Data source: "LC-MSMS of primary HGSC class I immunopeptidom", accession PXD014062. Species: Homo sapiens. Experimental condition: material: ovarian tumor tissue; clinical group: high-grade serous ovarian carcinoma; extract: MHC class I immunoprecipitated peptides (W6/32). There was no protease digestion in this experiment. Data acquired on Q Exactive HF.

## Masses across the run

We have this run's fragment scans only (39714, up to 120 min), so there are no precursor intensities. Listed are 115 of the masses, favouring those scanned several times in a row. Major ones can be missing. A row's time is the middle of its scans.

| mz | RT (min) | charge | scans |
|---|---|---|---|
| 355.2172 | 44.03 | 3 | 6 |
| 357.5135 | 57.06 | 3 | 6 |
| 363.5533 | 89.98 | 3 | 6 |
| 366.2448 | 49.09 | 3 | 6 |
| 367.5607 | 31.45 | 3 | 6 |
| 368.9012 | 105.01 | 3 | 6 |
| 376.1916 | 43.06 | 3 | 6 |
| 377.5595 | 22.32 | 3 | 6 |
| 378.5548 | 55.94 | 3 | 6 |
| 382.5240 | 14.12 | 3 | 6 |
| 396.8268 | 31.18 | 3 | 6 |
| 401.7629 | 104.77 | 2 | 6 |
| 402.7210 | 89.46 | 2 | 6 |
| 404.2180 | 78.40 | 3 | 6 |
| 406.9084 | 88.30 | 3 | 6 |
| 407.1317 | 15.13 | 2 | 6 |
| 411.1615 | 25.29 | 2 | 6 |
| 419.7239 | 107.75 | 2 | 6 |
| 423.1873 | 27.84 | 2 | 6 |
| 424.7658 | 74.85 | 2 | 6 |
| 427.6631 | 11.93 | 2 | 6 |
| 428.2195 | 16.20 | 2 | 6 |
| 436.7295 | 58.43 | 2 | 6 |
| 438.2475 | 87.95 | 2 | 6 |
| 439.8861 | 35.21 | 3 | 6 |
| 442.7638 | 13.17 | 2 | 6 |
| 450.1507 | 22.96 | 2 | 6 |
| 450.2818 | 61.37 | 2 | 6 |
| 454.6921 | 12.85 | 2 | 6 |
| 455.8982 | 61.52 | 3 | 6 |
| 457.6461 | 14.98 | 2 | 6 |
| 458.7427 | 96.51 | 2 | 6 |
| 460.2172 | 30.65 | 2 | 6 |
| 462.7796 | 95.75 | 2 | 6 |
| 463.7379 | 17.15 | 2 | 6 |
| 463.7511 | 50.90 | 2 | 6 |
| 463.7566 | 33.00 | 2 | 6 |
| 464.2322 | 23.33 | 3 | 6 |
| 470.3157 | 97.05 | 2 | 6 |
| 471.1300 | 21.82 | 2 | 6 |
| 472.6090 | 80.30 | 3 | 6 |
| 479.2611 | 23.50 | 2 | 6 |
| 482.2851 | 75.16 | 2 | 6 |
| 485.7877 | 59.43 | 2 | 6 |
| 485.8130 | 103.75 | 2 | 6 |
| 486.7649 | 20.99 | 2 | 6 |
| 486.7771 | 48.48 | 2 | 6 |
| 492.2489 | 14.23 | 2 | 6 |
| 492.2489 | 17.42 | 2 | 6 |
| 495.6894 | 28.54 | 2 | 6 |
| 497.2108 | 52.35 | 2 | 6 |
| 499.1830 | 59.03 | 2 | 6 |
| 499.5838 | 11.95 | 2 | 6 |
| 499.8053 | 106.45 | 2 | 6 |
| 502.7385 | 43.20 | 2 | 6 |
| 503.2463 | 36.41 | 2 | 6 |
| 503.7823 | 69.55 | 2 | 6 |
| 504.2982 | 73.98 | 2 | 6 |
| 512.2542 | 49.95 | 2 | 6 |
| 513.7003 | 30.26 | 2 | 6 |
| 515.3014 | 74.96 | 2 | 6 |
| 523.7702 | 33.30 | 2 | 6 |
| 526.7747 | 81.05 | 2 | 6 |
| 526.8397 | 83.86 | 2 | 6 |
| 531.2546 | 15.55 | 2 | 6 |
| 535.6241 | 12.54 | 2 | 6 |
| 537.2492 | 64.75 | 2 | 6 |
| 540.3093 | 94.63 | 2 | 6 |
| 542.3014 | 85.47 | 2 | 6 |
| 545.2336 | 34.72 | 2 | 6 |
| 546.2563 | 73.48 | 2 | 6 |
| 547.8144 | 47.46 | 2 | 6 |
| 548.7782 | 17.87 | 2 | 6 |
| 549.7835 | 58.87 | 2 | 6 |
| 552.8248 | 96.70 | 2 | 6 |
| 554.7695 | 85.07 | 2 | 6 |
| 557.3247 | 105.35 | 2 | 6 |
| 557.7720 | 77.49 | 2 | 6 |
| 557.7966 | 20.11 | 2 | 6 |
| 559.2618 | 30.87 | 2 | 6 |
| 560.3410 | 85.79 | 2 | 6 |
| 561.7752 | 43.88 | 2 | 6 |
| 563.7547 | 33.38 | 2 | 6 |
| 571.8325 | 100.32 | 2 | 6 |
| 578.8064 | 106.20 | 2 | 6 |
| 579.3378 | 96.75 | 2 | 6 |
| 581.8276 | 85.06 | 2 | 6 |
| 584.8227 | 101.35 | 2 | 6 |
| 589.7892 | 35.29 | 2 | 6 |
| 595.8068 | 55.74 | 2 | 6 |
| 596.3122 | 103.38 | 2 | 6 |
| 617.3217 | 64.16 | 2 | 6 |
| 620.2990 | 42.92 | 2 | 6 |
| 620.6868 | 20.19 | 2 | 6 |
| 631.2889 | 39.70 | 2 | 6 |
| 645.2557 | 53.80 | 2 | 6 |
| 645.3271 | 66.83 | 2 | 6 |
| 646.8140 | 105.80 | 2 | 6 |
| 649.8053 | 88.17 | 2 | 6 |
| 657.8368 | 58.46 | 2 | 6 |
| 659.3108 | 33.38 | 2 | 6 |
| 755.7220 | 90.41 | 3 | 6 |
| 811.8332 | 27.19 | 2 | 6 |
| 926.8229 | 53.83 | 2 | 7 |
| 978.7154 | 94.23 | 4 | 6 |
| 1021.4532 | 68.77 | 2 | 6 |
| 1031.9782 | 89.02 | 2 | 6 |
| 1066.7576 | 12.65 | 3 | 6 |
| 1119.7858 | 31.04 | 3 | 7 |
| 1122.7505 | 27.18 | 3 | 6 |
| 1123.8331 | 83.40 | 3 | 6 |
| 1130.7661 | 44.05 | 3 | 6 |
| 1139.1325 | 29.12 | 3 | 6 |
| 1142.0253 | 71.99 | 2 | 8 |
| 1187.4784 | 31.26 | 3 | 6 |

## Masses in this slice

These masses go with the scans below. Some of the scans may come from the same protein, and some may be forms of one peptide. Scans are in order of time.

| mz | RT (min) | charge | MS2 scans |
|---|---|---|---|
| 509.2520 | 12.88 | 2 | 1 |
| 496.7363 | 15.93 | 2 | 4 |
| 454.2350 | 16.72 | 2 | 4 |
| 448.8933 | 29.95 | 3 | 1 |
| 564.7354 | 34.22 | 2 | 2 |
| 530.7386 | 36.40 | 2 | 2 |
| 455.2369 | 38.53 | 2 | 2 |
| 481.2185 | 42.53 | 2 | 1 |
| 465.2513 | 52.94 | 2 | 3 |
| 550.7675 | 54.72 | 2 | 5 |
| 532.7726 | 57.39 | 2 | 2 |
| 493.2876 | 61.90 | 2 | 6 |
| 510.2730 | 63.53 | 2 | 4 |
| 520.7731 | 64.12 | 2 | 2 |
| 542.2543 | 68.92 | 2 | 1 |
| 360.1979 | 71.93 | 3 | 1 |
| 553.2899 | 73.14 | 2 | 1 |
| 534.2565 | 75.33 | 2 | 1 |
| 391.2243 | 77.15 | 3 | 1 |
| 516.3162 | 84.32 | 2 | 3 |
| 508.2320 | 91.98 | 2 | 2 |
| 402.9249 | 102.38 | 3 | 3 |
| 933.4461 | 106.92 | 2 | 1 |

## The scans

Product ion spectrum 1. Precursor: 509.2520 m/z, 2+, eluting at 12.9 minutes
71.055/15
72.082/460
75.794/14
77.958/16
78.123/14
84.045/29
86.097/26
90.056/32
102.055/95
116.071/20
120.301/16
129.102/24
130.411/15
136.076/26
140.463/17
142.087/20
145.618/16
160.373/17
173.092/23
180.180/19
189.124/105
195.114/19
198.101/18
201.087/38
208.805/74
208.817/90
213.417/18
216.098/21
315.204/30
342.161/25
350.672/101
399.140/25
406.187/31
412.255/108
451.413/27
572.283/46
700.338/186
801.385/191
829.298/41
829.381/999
Possible peptides:
1) AERQSQEVA (very high, 98%)
Protein: Cingulin (CGN, Q9P2M7)
Labelled peaks:
72.082,Imm-V
84.045,Imm-E-H2O
90.056,y1
102.055,Imm-E
173.092,a2
189.124,y2
201.087,b2
216.098,int. QS
342.161,b6-NH3²⁺
350.672,b6²⁺
406.187,b7-H2O²⁺
572.283,b5
700.338,b6
801.385,a7
829.381,b7

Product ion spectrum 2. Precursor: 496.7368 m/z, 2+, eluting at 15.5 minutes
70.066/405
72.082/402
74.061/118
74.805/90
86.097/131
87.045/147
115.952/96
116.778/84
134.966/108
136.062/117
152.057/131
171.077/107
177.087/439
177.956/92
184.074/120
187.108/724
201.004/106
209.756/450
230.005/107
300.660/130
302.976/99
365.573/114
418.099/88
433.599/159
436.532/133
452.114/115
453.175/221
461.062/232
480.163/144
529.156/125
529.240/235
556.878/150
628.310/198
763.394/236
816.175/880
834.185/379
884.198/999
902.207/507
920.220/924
Possible peptides: none found

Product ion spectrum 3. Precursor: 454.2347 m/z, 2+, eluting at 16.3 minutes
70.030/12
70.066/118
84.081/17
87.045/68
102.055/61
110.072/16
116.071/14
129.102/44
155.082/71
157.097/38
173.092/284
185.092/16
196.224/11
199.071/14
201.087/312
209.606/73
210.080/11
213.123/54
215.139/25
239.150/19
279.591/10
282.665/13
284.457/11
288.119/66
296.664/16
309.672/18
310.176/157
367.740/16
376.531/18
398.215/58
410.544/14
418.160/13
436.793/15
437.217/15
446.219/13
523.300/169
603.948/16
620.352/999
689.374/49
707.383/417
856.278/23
Possible peptides:
1) AESPGRPPP (very high, 99%)
Protein: Tensin-2 (TNS2, Q63HR2)
Labelled peaks:
70.066,Imm-P
102.055,Imm-E
116.071,y1
155.082,int. PG
157.097,int. SP-CO
173.092,a2
185.092,int. SP
201.087,b2
213.123,y2
288.119,b3
310.176,y3
398.215,int. SPGR
523.300,y5
620.352,y6
689.374,y7-H2O
707.383,y7

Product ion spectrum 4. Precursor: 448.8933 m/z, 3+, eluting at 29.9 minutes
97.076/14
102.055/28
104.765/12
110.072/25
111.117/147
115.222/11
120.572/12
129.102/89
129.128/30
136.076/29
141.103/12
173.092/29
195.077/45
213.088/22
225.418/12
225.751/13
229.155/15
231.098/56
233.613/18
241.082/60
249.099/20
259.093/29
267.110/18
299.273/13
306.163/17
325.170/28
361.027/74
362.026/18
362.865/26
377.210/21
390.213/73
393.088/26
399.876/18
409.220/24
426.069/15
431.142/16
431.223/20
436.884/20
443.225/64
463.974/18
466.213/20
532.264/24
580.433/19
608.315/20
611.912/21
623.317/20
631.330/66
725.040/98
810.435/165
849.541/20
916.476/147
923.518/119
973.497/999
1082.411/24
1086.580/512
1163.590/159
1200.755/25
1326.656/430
Possible peptides:
1) EELGHRDVARY (very high, 99%)
Protein: Cyclin-dependent kinase inhibitor 2A (CDKN2A, P42771)
Labelled peaks:
102.055,a1
110.072,Imm-H
136.076,Imm-Y
231.098,a2
241.082,b2-H2O
259.093,b2
325.170,y8³⁺
362.865,y9³⁺
390.213,y6²⁺
409.220,y3
466.213,int. GHRD
608.315,y10²⁺
623.317,y5
916.476,y7
973.497,y8
1086.580,y9
1163.590,b10

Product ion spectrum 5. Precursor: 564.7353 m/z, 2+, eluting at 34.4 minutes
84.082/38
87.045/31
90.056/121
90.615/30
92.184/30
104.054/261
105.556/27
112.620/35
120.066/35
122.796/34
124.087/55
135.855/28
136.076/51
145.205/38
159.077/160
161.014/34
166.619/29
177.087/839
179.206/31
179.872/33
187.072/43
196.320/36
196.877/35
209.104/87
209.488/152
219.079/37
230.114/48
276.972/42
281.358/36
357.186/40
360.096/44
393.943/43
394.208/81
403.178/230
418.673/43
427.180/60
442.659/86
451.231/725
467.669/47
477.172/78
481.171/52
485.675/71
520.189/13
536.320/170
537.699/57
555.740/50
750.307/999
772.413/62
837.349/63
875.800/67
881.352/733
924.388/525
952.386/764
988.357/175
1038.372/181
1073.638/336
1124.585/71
Possible peptides:
1) AERYDDMASA (very high, 99%)
Protein: 14-3-3 protein eta (YWHAH, Q04917)
Labelled peaks:
90.056,y1
104.054,Imm-M
136.076,Imm-Y
159.077,y2-H2O
177.087,y2
230.114,y3-H2O
357.186,b3
555.740,p-H2O²⁺
750.307,b6
881.352,b7
924.388,a8
952.386,b8

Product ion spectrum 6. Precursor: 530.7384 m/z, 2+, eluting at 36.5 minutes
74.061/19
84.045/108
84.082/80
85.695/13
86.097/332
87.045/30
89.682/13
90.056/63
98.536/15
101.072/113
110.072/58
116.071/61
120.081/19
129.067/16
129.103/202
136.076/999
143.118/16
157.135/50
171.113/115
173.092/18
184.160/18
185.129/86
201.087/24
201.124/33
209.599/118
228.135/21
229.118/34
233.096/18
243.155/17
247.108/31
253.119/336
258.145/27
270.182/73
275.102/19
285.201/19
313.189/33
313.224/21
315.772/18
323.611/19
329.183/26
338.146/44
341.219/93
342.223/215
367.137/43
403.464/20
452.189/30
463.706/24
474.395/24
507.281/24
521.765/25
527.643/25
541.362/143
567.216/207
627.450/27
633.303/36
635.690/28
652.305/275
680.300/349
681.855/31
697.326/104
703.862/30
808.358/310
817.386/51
Possible peptides:
1) AEHNDLQYA (very high, 99%)
Protein: Eukaryotic translation initiation factor 2 subunit 3 (EIF2S3, P41091) (or a close relative)
Labelled peaks:
84.045,Imm-E-H2O
86.097,Imm-L/I
90.056,y1
101.072,Imm-Q
110.072,Imm-H
136.076,Imm-Y
173.092,a2
201.087,b2
201.124,int. DL-CO
229.118,int. DL
253.119,y2
338.146,b3
367.137,int. HND
452.189,b4
567.216,b5
652.305,a6
680.300,b6
808.358,b7

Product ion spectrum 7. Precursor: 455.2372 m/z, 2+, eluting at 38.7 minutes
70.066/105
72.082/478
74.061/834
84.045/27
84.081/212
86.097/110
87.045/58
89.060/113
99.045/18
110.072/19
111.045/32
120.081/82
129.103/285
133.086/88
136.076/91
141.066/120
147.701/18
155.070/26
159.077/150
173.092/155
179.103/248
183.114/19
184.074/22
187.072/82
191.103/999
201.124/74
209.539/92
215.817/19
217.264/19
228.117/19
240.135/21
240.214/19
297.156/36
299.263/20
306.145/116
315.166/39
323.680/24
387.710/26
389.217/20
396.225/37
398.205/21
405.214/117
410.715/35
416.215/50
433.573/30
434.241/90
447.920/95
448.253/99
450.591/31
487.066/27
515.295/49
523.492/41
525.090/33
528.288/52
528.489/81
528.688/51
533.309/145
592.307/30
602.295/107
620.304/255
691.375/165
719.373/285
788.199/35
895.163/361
Possible peptides:
1) GEKTGFVTA (very high, 99%)
Protein: Serine/threonine-protein phosphatase 2A regulatory subunit B'' subunit alpha (PPP2R3A, Q06190)
Labelled peaks:
72.082,Imm-V
74.061,Imm-T
84.045,Imm-E-H2O
84.081,Imm-K-NH3
120.081,Imm-F
159.077,a2
173.092,y2-H2O
187.072,b2
191.103,y2
228.117,b5-H2O²⁺
297.156,b3-H2O
306.145,int. TGF
315.166,b3
398.205,b4-H2O
405.214,int. TGFV
410.715,b8²⁺
416.215,b4
434.241,int. KTGF
592.307,a6
602.295,b6-H2O
620.304,b6
691.375,a7
719.373,b7

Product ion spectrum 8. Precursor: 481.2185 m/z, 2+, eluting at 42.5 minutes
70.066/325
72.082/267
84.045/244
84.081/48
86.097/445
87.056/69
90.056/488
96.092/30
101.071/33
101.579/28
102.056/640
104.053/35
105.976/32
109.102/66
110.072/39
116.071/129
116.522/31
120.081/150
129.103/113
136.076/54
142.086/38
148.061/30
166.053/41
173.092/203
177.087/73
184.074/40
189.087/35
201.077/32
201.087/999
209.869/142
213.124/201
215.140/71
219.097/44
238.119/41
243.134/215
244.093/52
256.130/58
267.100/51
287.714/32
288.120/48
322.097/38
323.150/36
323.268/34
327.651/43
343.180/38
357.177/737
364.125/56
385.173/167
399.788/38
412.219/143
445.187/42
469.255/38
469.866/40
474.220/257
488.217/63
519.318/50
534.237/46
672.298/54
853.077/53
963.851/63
Possible peptides:
1) LENMPSAEA (very high, 99%)
Protein: Dynactin subunit 4 (DCTN4, Q9UJW0)
Labelled peaks:
70.066,Imm-P
84.045,Imm-E-H2O
86.097,Imm-L/I
87.056,Imm-N
90.056,y1
102.056,Imm-E
104.053,Imm-M
201.087,y2-H2O
215.140,a2
219.097,y2
238.119,int. PSA-H2O
243.134,b2
244.093,int. EN
256.130,int. PSA
288.120,int. SAE
357.177,b3
385.173,int. PSAE
474.220,y5
488.217,b4
672.298,b6

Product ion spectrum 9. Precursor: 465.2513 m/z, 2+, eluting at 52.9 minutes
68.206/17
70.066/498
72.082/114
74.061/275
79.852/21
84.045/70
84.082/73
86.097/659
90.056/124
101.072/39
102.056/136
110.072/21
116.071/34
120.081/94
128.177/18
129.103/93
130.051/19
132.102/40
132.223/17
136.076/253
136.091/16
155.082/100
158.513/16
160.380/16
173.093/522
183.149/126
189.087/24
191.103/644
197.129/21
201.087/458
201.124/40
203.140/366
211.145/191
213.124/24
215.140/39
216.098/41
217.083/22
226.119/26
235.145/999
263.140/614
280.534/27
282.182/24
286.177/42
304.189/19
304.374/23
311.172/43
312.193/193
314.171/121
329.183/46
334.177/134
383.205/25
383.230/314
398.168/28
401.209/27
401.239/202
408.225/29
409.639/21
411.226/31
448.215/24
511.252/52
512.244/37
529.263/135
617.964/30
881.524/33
Possible peptides:
1) AELSQPLTA (very high, 99%)
Protein: Retinoblastoma-binding protein 5 (RBBP5, Q15291)
Labelled peaks:
70.066,Imm-P
74.061,Imm-T
84.045,Imm-E-H2O
86.097,Imm-L/I
90.056,y1
101.072,Imm-Q
102.056,Imm-E
173.093,a2
183.149,int. PL-CO
191.103,y2
197.129,int. LT-H2O
201.087,b2
201.124,int. LS
211.145,int. PL
215.140,int. LT
216.098,int. SQ
226.119,int. QP
286.177,a3
304.189,y3
311.172,int. LSQ-H2O
312.193,int. PLT
314.171,b3
329.183,int. LSQ
383.230,y4-H2O
401.209,b4
401.239,y4
511.252,b5-H2O
512.244,b5-NH3
529.263,b5

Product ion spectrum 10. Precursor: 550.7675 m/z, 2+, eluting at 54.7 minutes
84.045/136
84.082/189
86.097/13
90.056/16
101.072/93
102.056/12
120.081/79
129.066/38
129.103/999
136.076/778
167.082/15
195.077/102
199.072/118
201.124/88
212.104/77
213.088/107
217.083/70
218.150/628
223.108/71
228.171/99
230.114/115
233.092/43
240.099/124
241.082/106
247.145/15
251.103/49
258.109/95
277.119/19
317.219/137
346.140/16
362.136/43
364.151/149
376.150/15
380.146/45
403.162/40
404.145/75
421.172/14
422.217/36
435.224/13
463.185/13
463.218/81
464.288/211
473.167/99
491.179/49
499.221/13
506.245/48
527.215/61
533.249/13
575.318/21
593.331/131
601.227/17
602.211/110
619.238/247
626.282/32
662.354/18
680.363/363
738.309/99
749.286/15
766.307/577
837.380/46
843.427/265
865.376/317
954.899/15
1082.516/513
Possible peptides:
1) QEYSEFVKA (very high, 99%)
Protein: Rho GTPase-activating protein 29 (ARHGAP29, Q52LW3)
Labelled peaks:
84.045,Imm-E-H2O
84.082,Imm-K-NH3
90.056,y1
101.072,a1
102.056,Imm-E
120.081,Imm-F
136.076,Imm-Y
199.072,int. SE-H2O
201.124,y2-NH3
217.083,int. SE
218.150,y2
223.108,int. YS-CO
228.171,int. VK
230.114,a2
233.092,int. YS-H2O
240.099,b2-H2O
241.082,b2-NH3
247.145,int. FV
251.103,int. YS
258.109,b2
277.119,int. EF
317.219,y3
346.140,int. SEF-H2O
362.136,int. EYS-H2O
364.151,int. SEF
380.146,int. EYS
403.162,b3-H2O
404.145,b3-NH3
421.172,b3
422.217,y7²⁺
463.218,int. SEFV
464.288,y4
491.179,b4-NH3
506.245,b8²⁺
527.215,int. YSEF
575.318,y5-H2O
593.331,y5
619.238,b5-H2O
662.354,y6-H2O
680.363,y6
766.307,b6-H2O
843.427,y7
865.376,b7-H2O

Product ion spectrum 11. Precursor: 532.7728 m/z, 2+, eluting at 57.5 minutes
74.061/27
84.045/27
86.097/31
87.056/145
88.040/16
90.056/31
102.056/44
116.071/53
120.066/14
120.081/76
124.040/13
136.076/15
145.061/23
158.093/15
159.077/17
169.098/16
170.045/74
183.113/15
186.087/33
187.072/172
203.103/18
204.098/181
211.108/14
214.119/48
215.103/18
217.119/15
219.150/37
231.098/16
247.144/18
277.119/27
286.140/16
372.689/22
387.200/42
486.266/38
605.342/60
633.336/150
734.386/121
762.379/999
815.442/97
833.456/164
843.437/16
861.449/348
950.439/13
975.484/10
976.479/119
Possible peptides:
1) TERVFEVNA (very high, 99%)
Protein: Leucine--tRNA ligase, cytoplasmic (LARS1, Q9P2J5)
Labelled peaks:
74.061,a1
84.045,Imm-E-H2O
87.056,Imm-N
90.056,y1
102.056,Imm-E
120.081,Imm-F
186.087,y2-H2O
187.072,y2-NH3
203.103,a2
204.098,y2
214.119,int. VN
219.150,int. VF-CO
231.098,b2
247.144,int. VF
277.119,int. FE
286.140,y3-NH3
372.689,b6-H2O²⁺
387.200,b3
486.266,b4
605.342,a5
633.336,b5
734.386,a6
762.379,b6
833.456,a7
843.437,b7-H2O
861.449,b7
975.484,b8

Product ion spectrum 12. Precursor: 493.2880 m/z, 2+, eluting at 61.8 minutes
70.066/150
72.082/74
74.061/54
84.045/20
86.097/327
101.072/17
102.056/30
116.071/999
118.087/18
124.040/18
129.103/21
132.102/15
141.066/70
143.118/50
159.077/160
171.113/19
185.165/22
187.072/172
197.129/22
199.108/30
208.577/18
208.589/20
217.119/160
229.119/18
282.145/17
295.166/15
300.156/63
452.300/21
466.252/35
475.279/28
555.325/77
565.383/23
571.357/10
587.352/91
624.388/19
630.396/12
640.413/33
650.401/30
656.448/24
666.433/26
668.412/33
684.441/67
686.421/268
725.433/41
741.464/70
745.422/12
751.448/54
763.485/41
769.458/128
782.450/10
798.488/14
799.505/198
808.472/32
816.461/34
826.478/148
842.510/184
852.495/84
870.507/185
Possible peptides:
1) GEIVRLTTP (very high, 99%)
Protein: Dipeptidyl peptidase 9 (DPP9, Q86TI2)
Labelled peaks:
70.066,Imm-P
72.082,Imm-V
74.061,Imm-T
84.045,Imm-E-H2O
86.097,Imm-L/I
102.056,Imm-E
116.071,y1
159.077,a2
187.072,b2
199.108,y2-H2O
217.119,y2
282.145,b3-H2O
300.156,b3
555.325,b5
587.352,y5
640.413,a6
650.401,b6-H2O
668.412,b6
686.421,y6
741.464,a7
751.448,b7-H2O
769.458,b7
799.505,y7
842.510,a8
852.495,b8-H2O
870.507,b8

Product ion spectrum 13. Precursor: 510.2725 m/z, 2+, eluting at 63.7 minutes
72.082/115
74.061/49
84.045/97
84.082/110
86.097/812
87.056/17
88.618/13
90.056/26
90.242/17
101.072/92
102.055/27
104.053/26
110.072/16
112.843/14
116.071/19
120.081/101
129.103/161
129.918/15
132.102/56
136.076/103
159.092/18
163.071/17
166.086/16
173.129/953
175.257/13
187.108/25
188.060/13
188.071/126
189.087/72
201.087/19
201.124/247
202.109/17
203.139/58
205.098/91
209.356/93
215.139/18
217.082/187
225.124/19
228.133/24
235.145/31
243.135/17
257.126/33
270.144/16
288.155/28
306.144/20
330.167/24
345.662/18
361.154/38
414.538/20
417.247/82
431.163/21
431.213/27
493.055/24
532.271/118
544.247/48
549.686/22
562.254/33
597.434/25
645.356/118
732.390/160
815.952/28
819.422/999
Possible peptides:
1) SISSIDREL (very high, 99%)
Protein: Protein scribble homolog (SCRIB, Q14160)
Labelled peaks:
84.045,Imm-E-H2O
86.097,Imm-L/I
102.055,Imm-E
132.102,y1
173.129,a2
201.124,b2
243.135,y2-H2O
270.144,b3-H2O
288.155,b3
417.247,y3
532.271,y4
645.356,y5
732.390,y6
819.422,y7

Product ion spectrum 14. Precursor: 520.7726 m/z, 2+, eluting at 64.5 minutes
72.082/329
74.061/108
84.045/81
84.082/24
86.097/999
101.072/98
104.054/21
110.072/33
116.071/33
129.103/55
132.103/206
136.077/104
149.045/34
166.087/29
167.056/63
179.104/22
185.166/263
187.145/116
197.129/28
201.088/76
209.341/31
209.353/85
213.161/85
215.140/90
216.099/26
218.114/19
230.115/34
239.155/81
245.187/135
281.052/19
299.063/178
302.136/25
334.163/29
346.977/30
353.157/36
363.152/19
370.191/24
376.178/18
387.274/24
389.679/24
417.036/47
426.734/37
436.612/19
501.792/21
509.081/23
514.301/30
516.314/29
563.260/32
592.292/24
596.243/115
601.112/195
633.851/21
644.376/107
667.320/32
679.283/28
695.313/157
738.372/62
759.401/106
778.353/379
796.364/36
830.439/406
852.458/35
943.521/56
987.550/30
Possible peptides:
1) SQHDQVTLL (very high, 99%)
Protein: Nuclear receptor subfamily 1 group D member 1 (NR1D1, P20393)
Labelled peaks:
72.082,Imm-V
74.061,Imm-T
84.045,Imm-Q-NH3
86.097,Imm-L/I
101.072,Imm-Q
110.072,Imm-H
132.103,y1
187.145,int. TL-CO
197.129,int. TL-H2O
215.140,int. TL
216.099,b2
245.187,y2
353.157,b3
389.679,b7-H2O²⁺
596.243,b5
667.320,a6
695.313,b6
778.353,b7-H2O
796.364,b7

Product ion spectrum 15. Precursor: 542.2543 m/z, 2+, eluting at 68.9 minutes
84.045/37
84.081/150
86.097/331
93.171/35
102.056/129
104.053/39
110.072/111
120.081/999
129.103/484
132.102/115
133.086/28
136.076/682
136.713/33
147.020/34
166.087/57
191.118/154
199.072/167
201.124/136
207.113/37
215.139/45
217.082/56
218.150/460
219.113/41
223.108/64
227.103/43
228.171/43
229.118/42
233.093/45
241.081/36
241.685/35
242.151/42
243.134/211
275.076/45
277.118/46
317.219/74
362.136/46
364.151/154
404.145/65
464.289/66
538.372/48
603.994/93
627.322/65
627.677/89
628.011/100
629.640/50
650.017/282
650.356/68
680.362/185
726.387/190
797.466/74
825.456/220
Compared with scan 10, this peptide measures about 17.03 Da lighter. The peaks in common include scan 10's y2, y3, y4 and y6. Moved by the same mass: scan 10's b2 to 241.081, b3 to 404.145.
Possible peptides:
1) (-17.03)-QEYSEFVKA (very high, 99%)
Protein: Rho GTPase-activating protein 29 (ARHGAP29, Q52LW3)
Labelled peaks:
84.045,a1
84.081,Imm-K-NH3
102.056,Imm-E
120.081,Imm-F
136.076,Imm-Y
201.124,y2-NH3
218.150,y2
241.081,b2
317.219,y3
364.151,int. SEF
404.145,b3
464.289,y4
680.362,y6

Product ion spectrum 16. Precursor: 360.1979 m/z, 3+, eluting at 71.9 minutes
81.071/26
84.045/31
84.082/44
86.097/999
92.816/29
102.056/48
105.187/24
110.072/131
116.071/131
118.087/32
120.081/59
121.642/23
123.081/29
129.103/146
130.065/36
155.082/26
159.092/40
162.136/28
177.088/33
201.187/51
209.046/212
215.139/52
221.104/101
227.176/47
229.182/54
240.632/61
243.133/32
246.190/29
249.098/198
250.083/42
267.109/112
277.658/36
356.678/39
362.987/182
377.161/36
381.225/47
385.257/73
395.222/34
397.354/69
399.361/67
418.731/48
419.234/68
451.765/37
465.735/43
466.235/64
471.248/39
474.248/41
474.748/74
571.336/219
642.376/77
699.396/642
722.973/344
Possible peptides:
1) LEHGAWRLP (very high, 99%)
Protein: Proline-rich protein 7 (PRR7, Q8TB68)
Labelled peaks:
84.045,Imm-E-H2O
86.097,Imm-L/I
102.056,Imm-E
110.072,Imm-H
116.071,y1
159.092,Imm-W
215.139,a2
243.133,b2
249.098,int. EH-H2O
267.109,int. EH
277.658,y4-NH3²⁺
385.257,y3
418.731,y7²⁺
471.248,int. GAWR
474.248,y8-H2O²⁺
571.336,y4
642.376,y5
699.396,y6

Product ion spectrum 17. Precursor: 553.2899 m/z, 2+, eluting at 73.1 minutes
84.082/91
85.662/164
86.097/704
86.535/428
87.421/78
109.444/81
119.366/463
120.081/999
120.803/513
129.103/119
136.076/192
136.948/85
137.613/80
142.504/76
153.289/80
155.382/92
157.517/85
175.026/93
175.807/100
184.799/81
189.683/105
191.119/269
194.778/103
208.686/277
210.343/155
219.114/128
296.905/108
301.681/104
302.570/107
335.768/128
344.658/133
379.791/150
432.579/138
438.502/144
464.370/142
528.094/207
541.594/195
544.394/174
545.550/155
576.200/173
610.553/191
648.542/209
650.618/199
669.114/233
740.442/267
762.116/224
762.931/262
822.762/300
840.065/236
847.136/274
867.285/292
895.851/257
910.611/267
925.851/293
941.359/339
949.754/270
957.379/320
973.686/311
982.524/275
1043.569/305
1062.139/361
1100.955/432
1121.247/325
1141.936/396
Possible peptides: no confident match

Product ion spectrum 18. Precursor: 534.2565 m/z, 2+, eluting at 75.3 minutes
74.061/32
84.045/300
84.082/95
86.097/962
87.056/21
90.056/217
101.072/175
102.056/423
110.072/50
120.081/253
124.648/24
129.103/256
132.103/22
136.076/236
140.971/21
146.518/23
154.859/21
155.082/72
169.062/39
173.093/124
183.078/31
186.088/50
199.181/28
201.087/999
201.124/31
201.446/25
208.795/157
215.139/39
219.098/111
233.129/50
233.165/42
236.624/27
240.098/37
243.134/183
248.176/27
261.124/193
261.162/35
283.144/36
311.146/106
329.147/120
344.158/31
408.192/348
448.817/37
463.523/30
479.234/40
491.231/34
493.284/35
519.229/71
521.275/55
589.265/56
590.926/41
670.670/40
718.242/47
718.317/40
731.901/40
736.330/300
Possible peptides:
1) AEQPYFIEA (very high, 99%)
Protein: Tetratricopeptide repeat protein 21B (TTC21B, Q7Z4L5)
Labelled peaks:
84.045,Imm-E-H2O
86.097,Imm-L/I
90.056,y1
101.072,Imm-Q
102.056,Imm-E
120.081,Imm-F
136.076,Imm-Y
173.093,a2
183.078,b2-H2O
201.087,b2
215.139,int. IE-CO
219.098,y2
233.129,int. PY-CO
233.165,int. FI-CO
243.134,int. IE
261.124,int. PY
261.162,int. FI
329.147,b3
408.192,b4-H2O
521.275,int. PYFI
589.265,b5
718.317,b6-H2O
736.330,b6

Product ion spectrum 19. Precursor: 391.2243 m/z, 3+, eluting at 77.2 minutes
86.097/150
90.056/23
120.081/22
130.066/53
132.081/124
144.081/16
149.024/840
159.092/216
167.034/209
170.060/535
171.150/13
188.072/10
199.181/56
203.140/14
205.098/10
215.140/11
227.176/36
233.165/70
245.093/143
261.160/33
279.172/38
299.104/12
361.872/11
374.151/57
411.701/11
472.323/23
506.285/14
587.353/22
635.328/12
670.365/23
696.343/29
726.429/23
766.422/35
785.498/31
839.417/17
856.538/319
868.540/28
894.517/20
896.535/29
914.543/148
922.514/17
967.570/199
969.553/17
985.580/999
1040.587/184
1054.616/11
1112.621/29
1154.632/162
Possible peptides:
1) WEIRDRLLA (very high, 99%)
Protein: Paired box protein Pax-8 (PAX8, Q06710) (or a close relative)
Labelled peaks:
86.097,Imm-L/I
90.056,y1
159.092,Imm-W
203.140,y2
472.323,y4
587.353,y5
726.429,y6-NH3
839.417,b6-NH3
856.538,y7
967.570,y8-H2O
985.580,y8

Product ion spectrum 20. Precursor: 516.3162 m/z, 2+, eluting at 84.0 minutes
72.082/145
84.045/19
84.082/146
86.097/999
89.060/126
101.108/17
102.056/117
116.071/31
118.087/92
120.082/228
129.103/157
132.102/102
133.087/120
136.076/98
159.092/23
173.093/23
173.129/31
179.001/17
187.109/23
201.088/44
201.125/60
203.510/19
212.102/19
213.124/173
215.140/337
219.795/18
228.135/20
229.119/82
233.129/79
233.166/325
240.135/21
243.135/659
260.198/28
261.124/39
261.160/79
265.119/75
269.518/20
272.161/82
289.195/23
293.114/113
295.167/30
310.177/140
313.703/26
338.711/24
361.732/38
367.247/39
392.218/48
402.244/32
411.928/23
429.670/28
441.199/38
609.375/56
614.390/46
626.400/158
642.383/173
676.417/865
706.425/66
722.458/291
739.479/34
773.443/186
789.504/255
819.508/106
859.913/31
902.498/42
Possible peptides:
1) LEIPRLPPP (very high, 99%)
Protein: Meiotic recombination protein REC8 homolog (REC8, O95072)
Labelled peaks:
84.045,Imm-E-H2O
86.097,Imm-L/I
102.056,Imm-E
116.071,y1
213.124,y2
215.140,a2
243.135,b2
310.177,y3
338.711,y6²⁺
361.732,b6²⁺
367.247,int. IPR
609.375,b5
676.417,y6
722.458,b6
789.504,y7
819.508,b7

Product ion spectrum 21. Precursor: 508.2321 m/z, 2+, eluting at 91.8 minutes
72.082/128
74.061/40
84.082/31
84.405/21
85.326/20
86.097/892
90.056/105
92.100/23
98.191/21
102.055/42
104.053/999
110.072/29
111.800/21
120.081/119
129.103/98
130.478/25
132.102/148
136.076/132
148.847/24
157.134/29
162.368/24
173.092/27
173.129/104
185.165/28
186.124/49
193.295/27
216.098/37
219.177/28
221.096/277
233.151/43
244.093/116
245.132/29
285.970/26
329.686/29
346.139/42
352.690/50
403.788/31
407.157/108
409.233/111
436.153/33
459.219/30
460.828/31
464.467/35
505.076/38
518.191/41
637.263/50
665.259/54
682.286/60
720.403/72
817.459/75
Possible peptides:
1) NEYAGFLMA (very high, 98%)
Protein: Anaphase-promoting complex subunit 1 (ANAPC1, Q9H1A4)
Labelled peaks:
86.097,Imm-L/I
90.056,y1
102.055,Imm-E
104.053,Imm-M
120.081,Imm-F
136.076,Imm-Y
216.098,a2
221.096,y2
244.093,b2
245.132,int. LM
407.157,b3
518.191,b5-NH3
665.259,b6-NH3
682.286,b6

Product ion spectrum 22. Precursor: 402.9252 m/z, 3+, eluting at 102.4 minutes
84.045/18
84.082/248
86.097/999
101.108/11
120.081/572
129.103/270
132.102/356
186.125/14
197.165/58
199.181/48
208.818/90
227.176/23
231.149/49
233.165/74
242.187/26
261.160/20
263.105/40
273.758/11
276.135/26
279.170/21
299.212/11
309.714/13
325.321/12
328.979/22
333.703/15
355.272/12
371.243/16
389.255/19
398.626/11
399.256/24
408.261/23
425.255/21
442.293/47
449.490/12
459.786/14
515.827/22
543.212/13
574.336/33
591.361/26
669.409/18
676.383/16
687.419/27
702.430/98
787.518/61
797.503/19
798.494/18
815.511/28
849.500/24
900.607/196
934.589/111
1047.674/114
Possible peptides:
1) KLFQGKILFI (very high, 99%)
Protein: Endoplasmic reticulum resident protein 27 (ERP27, Q96DN0)
Labelled peaks:
84.045,Imm-Q-NH3
84.082,Imm-K-NH3
86.097,Imm-L/I
101.108,a1
120.081,Imm-F
132.102,y1
186.125,b3-H2O²⁺
199.181,int. IL-CO
227.176,int. IL
242.187,b2
261.160,y2-H2O
276.135,int. FQ
279.170,y2
355.272,int. KIL
371.243,b3-H2O
389.255,b3
399.256,b7-H2O²⁺
408.261,b7²⁺
574.336,b5
702.430,b6
787.518,a7
797.503,b7-H2O
798.494,b7-NH3
815.511,b7

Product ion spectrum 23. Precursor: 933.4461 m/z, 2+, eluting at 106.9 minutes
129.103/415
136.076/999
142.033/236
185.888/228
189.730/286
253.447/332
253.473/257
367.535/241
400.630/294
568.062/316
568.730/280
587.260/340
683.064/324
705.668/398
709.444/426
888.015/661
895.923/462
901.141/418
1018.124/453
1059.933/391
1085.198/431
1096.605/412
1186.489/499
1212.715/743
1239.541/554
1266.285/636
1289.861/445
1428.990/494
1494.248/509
Possible peptides: unidentified

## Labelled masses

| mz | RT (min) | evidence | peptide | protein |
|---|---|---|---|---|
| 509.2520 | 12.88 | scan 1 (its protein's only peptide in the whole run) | AERQSQEVA | CGN (rests on one peptide) |
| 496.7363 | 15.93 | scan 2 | unknown | - |
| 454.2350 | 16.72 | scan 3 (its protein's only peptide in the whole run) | AESPGRPPP | TNS2 (rests on one peptide) |
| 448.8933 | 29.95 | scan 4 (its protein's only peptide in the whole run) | EELGHRDVARY | CDKN2A (rests on one peptide) |
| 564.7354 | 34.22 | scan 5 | AERYDDMASA | YWHAH |
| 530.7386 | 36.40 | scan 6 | AEHNDLQYA | EIF2S3 (or a close relative) |
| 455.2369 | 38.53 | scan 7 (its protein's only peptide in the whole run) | GEKTGFVTA | PPP2R3A (rests on one peptide) |
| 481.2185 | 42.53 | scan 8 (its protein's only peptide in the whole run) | LENMPSAEA | DCTN4 (rests on one peptide) |
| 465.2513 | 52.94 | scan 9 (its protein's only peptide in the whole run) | AELSQPLTA | RBBP5 (rests on one peptide) |
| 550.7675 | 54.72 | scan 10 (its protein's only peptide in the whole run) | QEYSEFVKA | ARHGAP29 (rests on one peptide) |
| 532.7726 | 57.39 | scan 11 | TERVFEVNA | LARS1 |
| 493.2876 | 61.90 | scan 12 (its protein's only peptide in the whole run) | GEIVRLTTP | DPP9 (rests on one peptide) |
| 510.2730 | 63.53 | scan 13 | SISSIDREL | SCRIB |
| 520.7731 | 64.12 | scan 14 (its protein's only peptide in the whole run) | SQHDQVTLL | NR1D1 (rests on one peptide) |
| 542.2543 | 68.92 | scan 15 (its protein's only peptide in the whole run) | (-17.03)-QEYSEFVKA | ARHGAP29 (rests on one peptide) |
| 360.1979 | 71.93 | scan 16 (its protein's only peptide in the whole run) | LEHGAWRLP | PRR7 (rests on one peptide) |
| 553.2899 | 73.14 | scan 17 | unknown | - |
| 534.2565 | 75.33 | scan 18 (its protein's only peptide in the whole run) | AEQPYFIEA | TTC21B (rests on one peptide) |
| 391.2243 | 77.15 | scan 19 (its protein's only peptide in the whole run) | WEIRDRLLA | PAX8 (or a close relative) (rests on one peptide) |
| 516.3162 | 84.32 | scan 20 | LEIPRLPPP | REC8 |
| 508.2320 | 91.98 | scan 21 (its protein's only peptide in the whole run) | NEYAGFLMA | ANAPC1 (rests on one peptide) |
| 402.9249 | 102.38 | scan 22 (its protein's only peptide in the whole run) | KLFQGKILFI | ERP27 (rests on one peptide) |
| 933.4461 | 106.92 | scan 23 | unknown | - |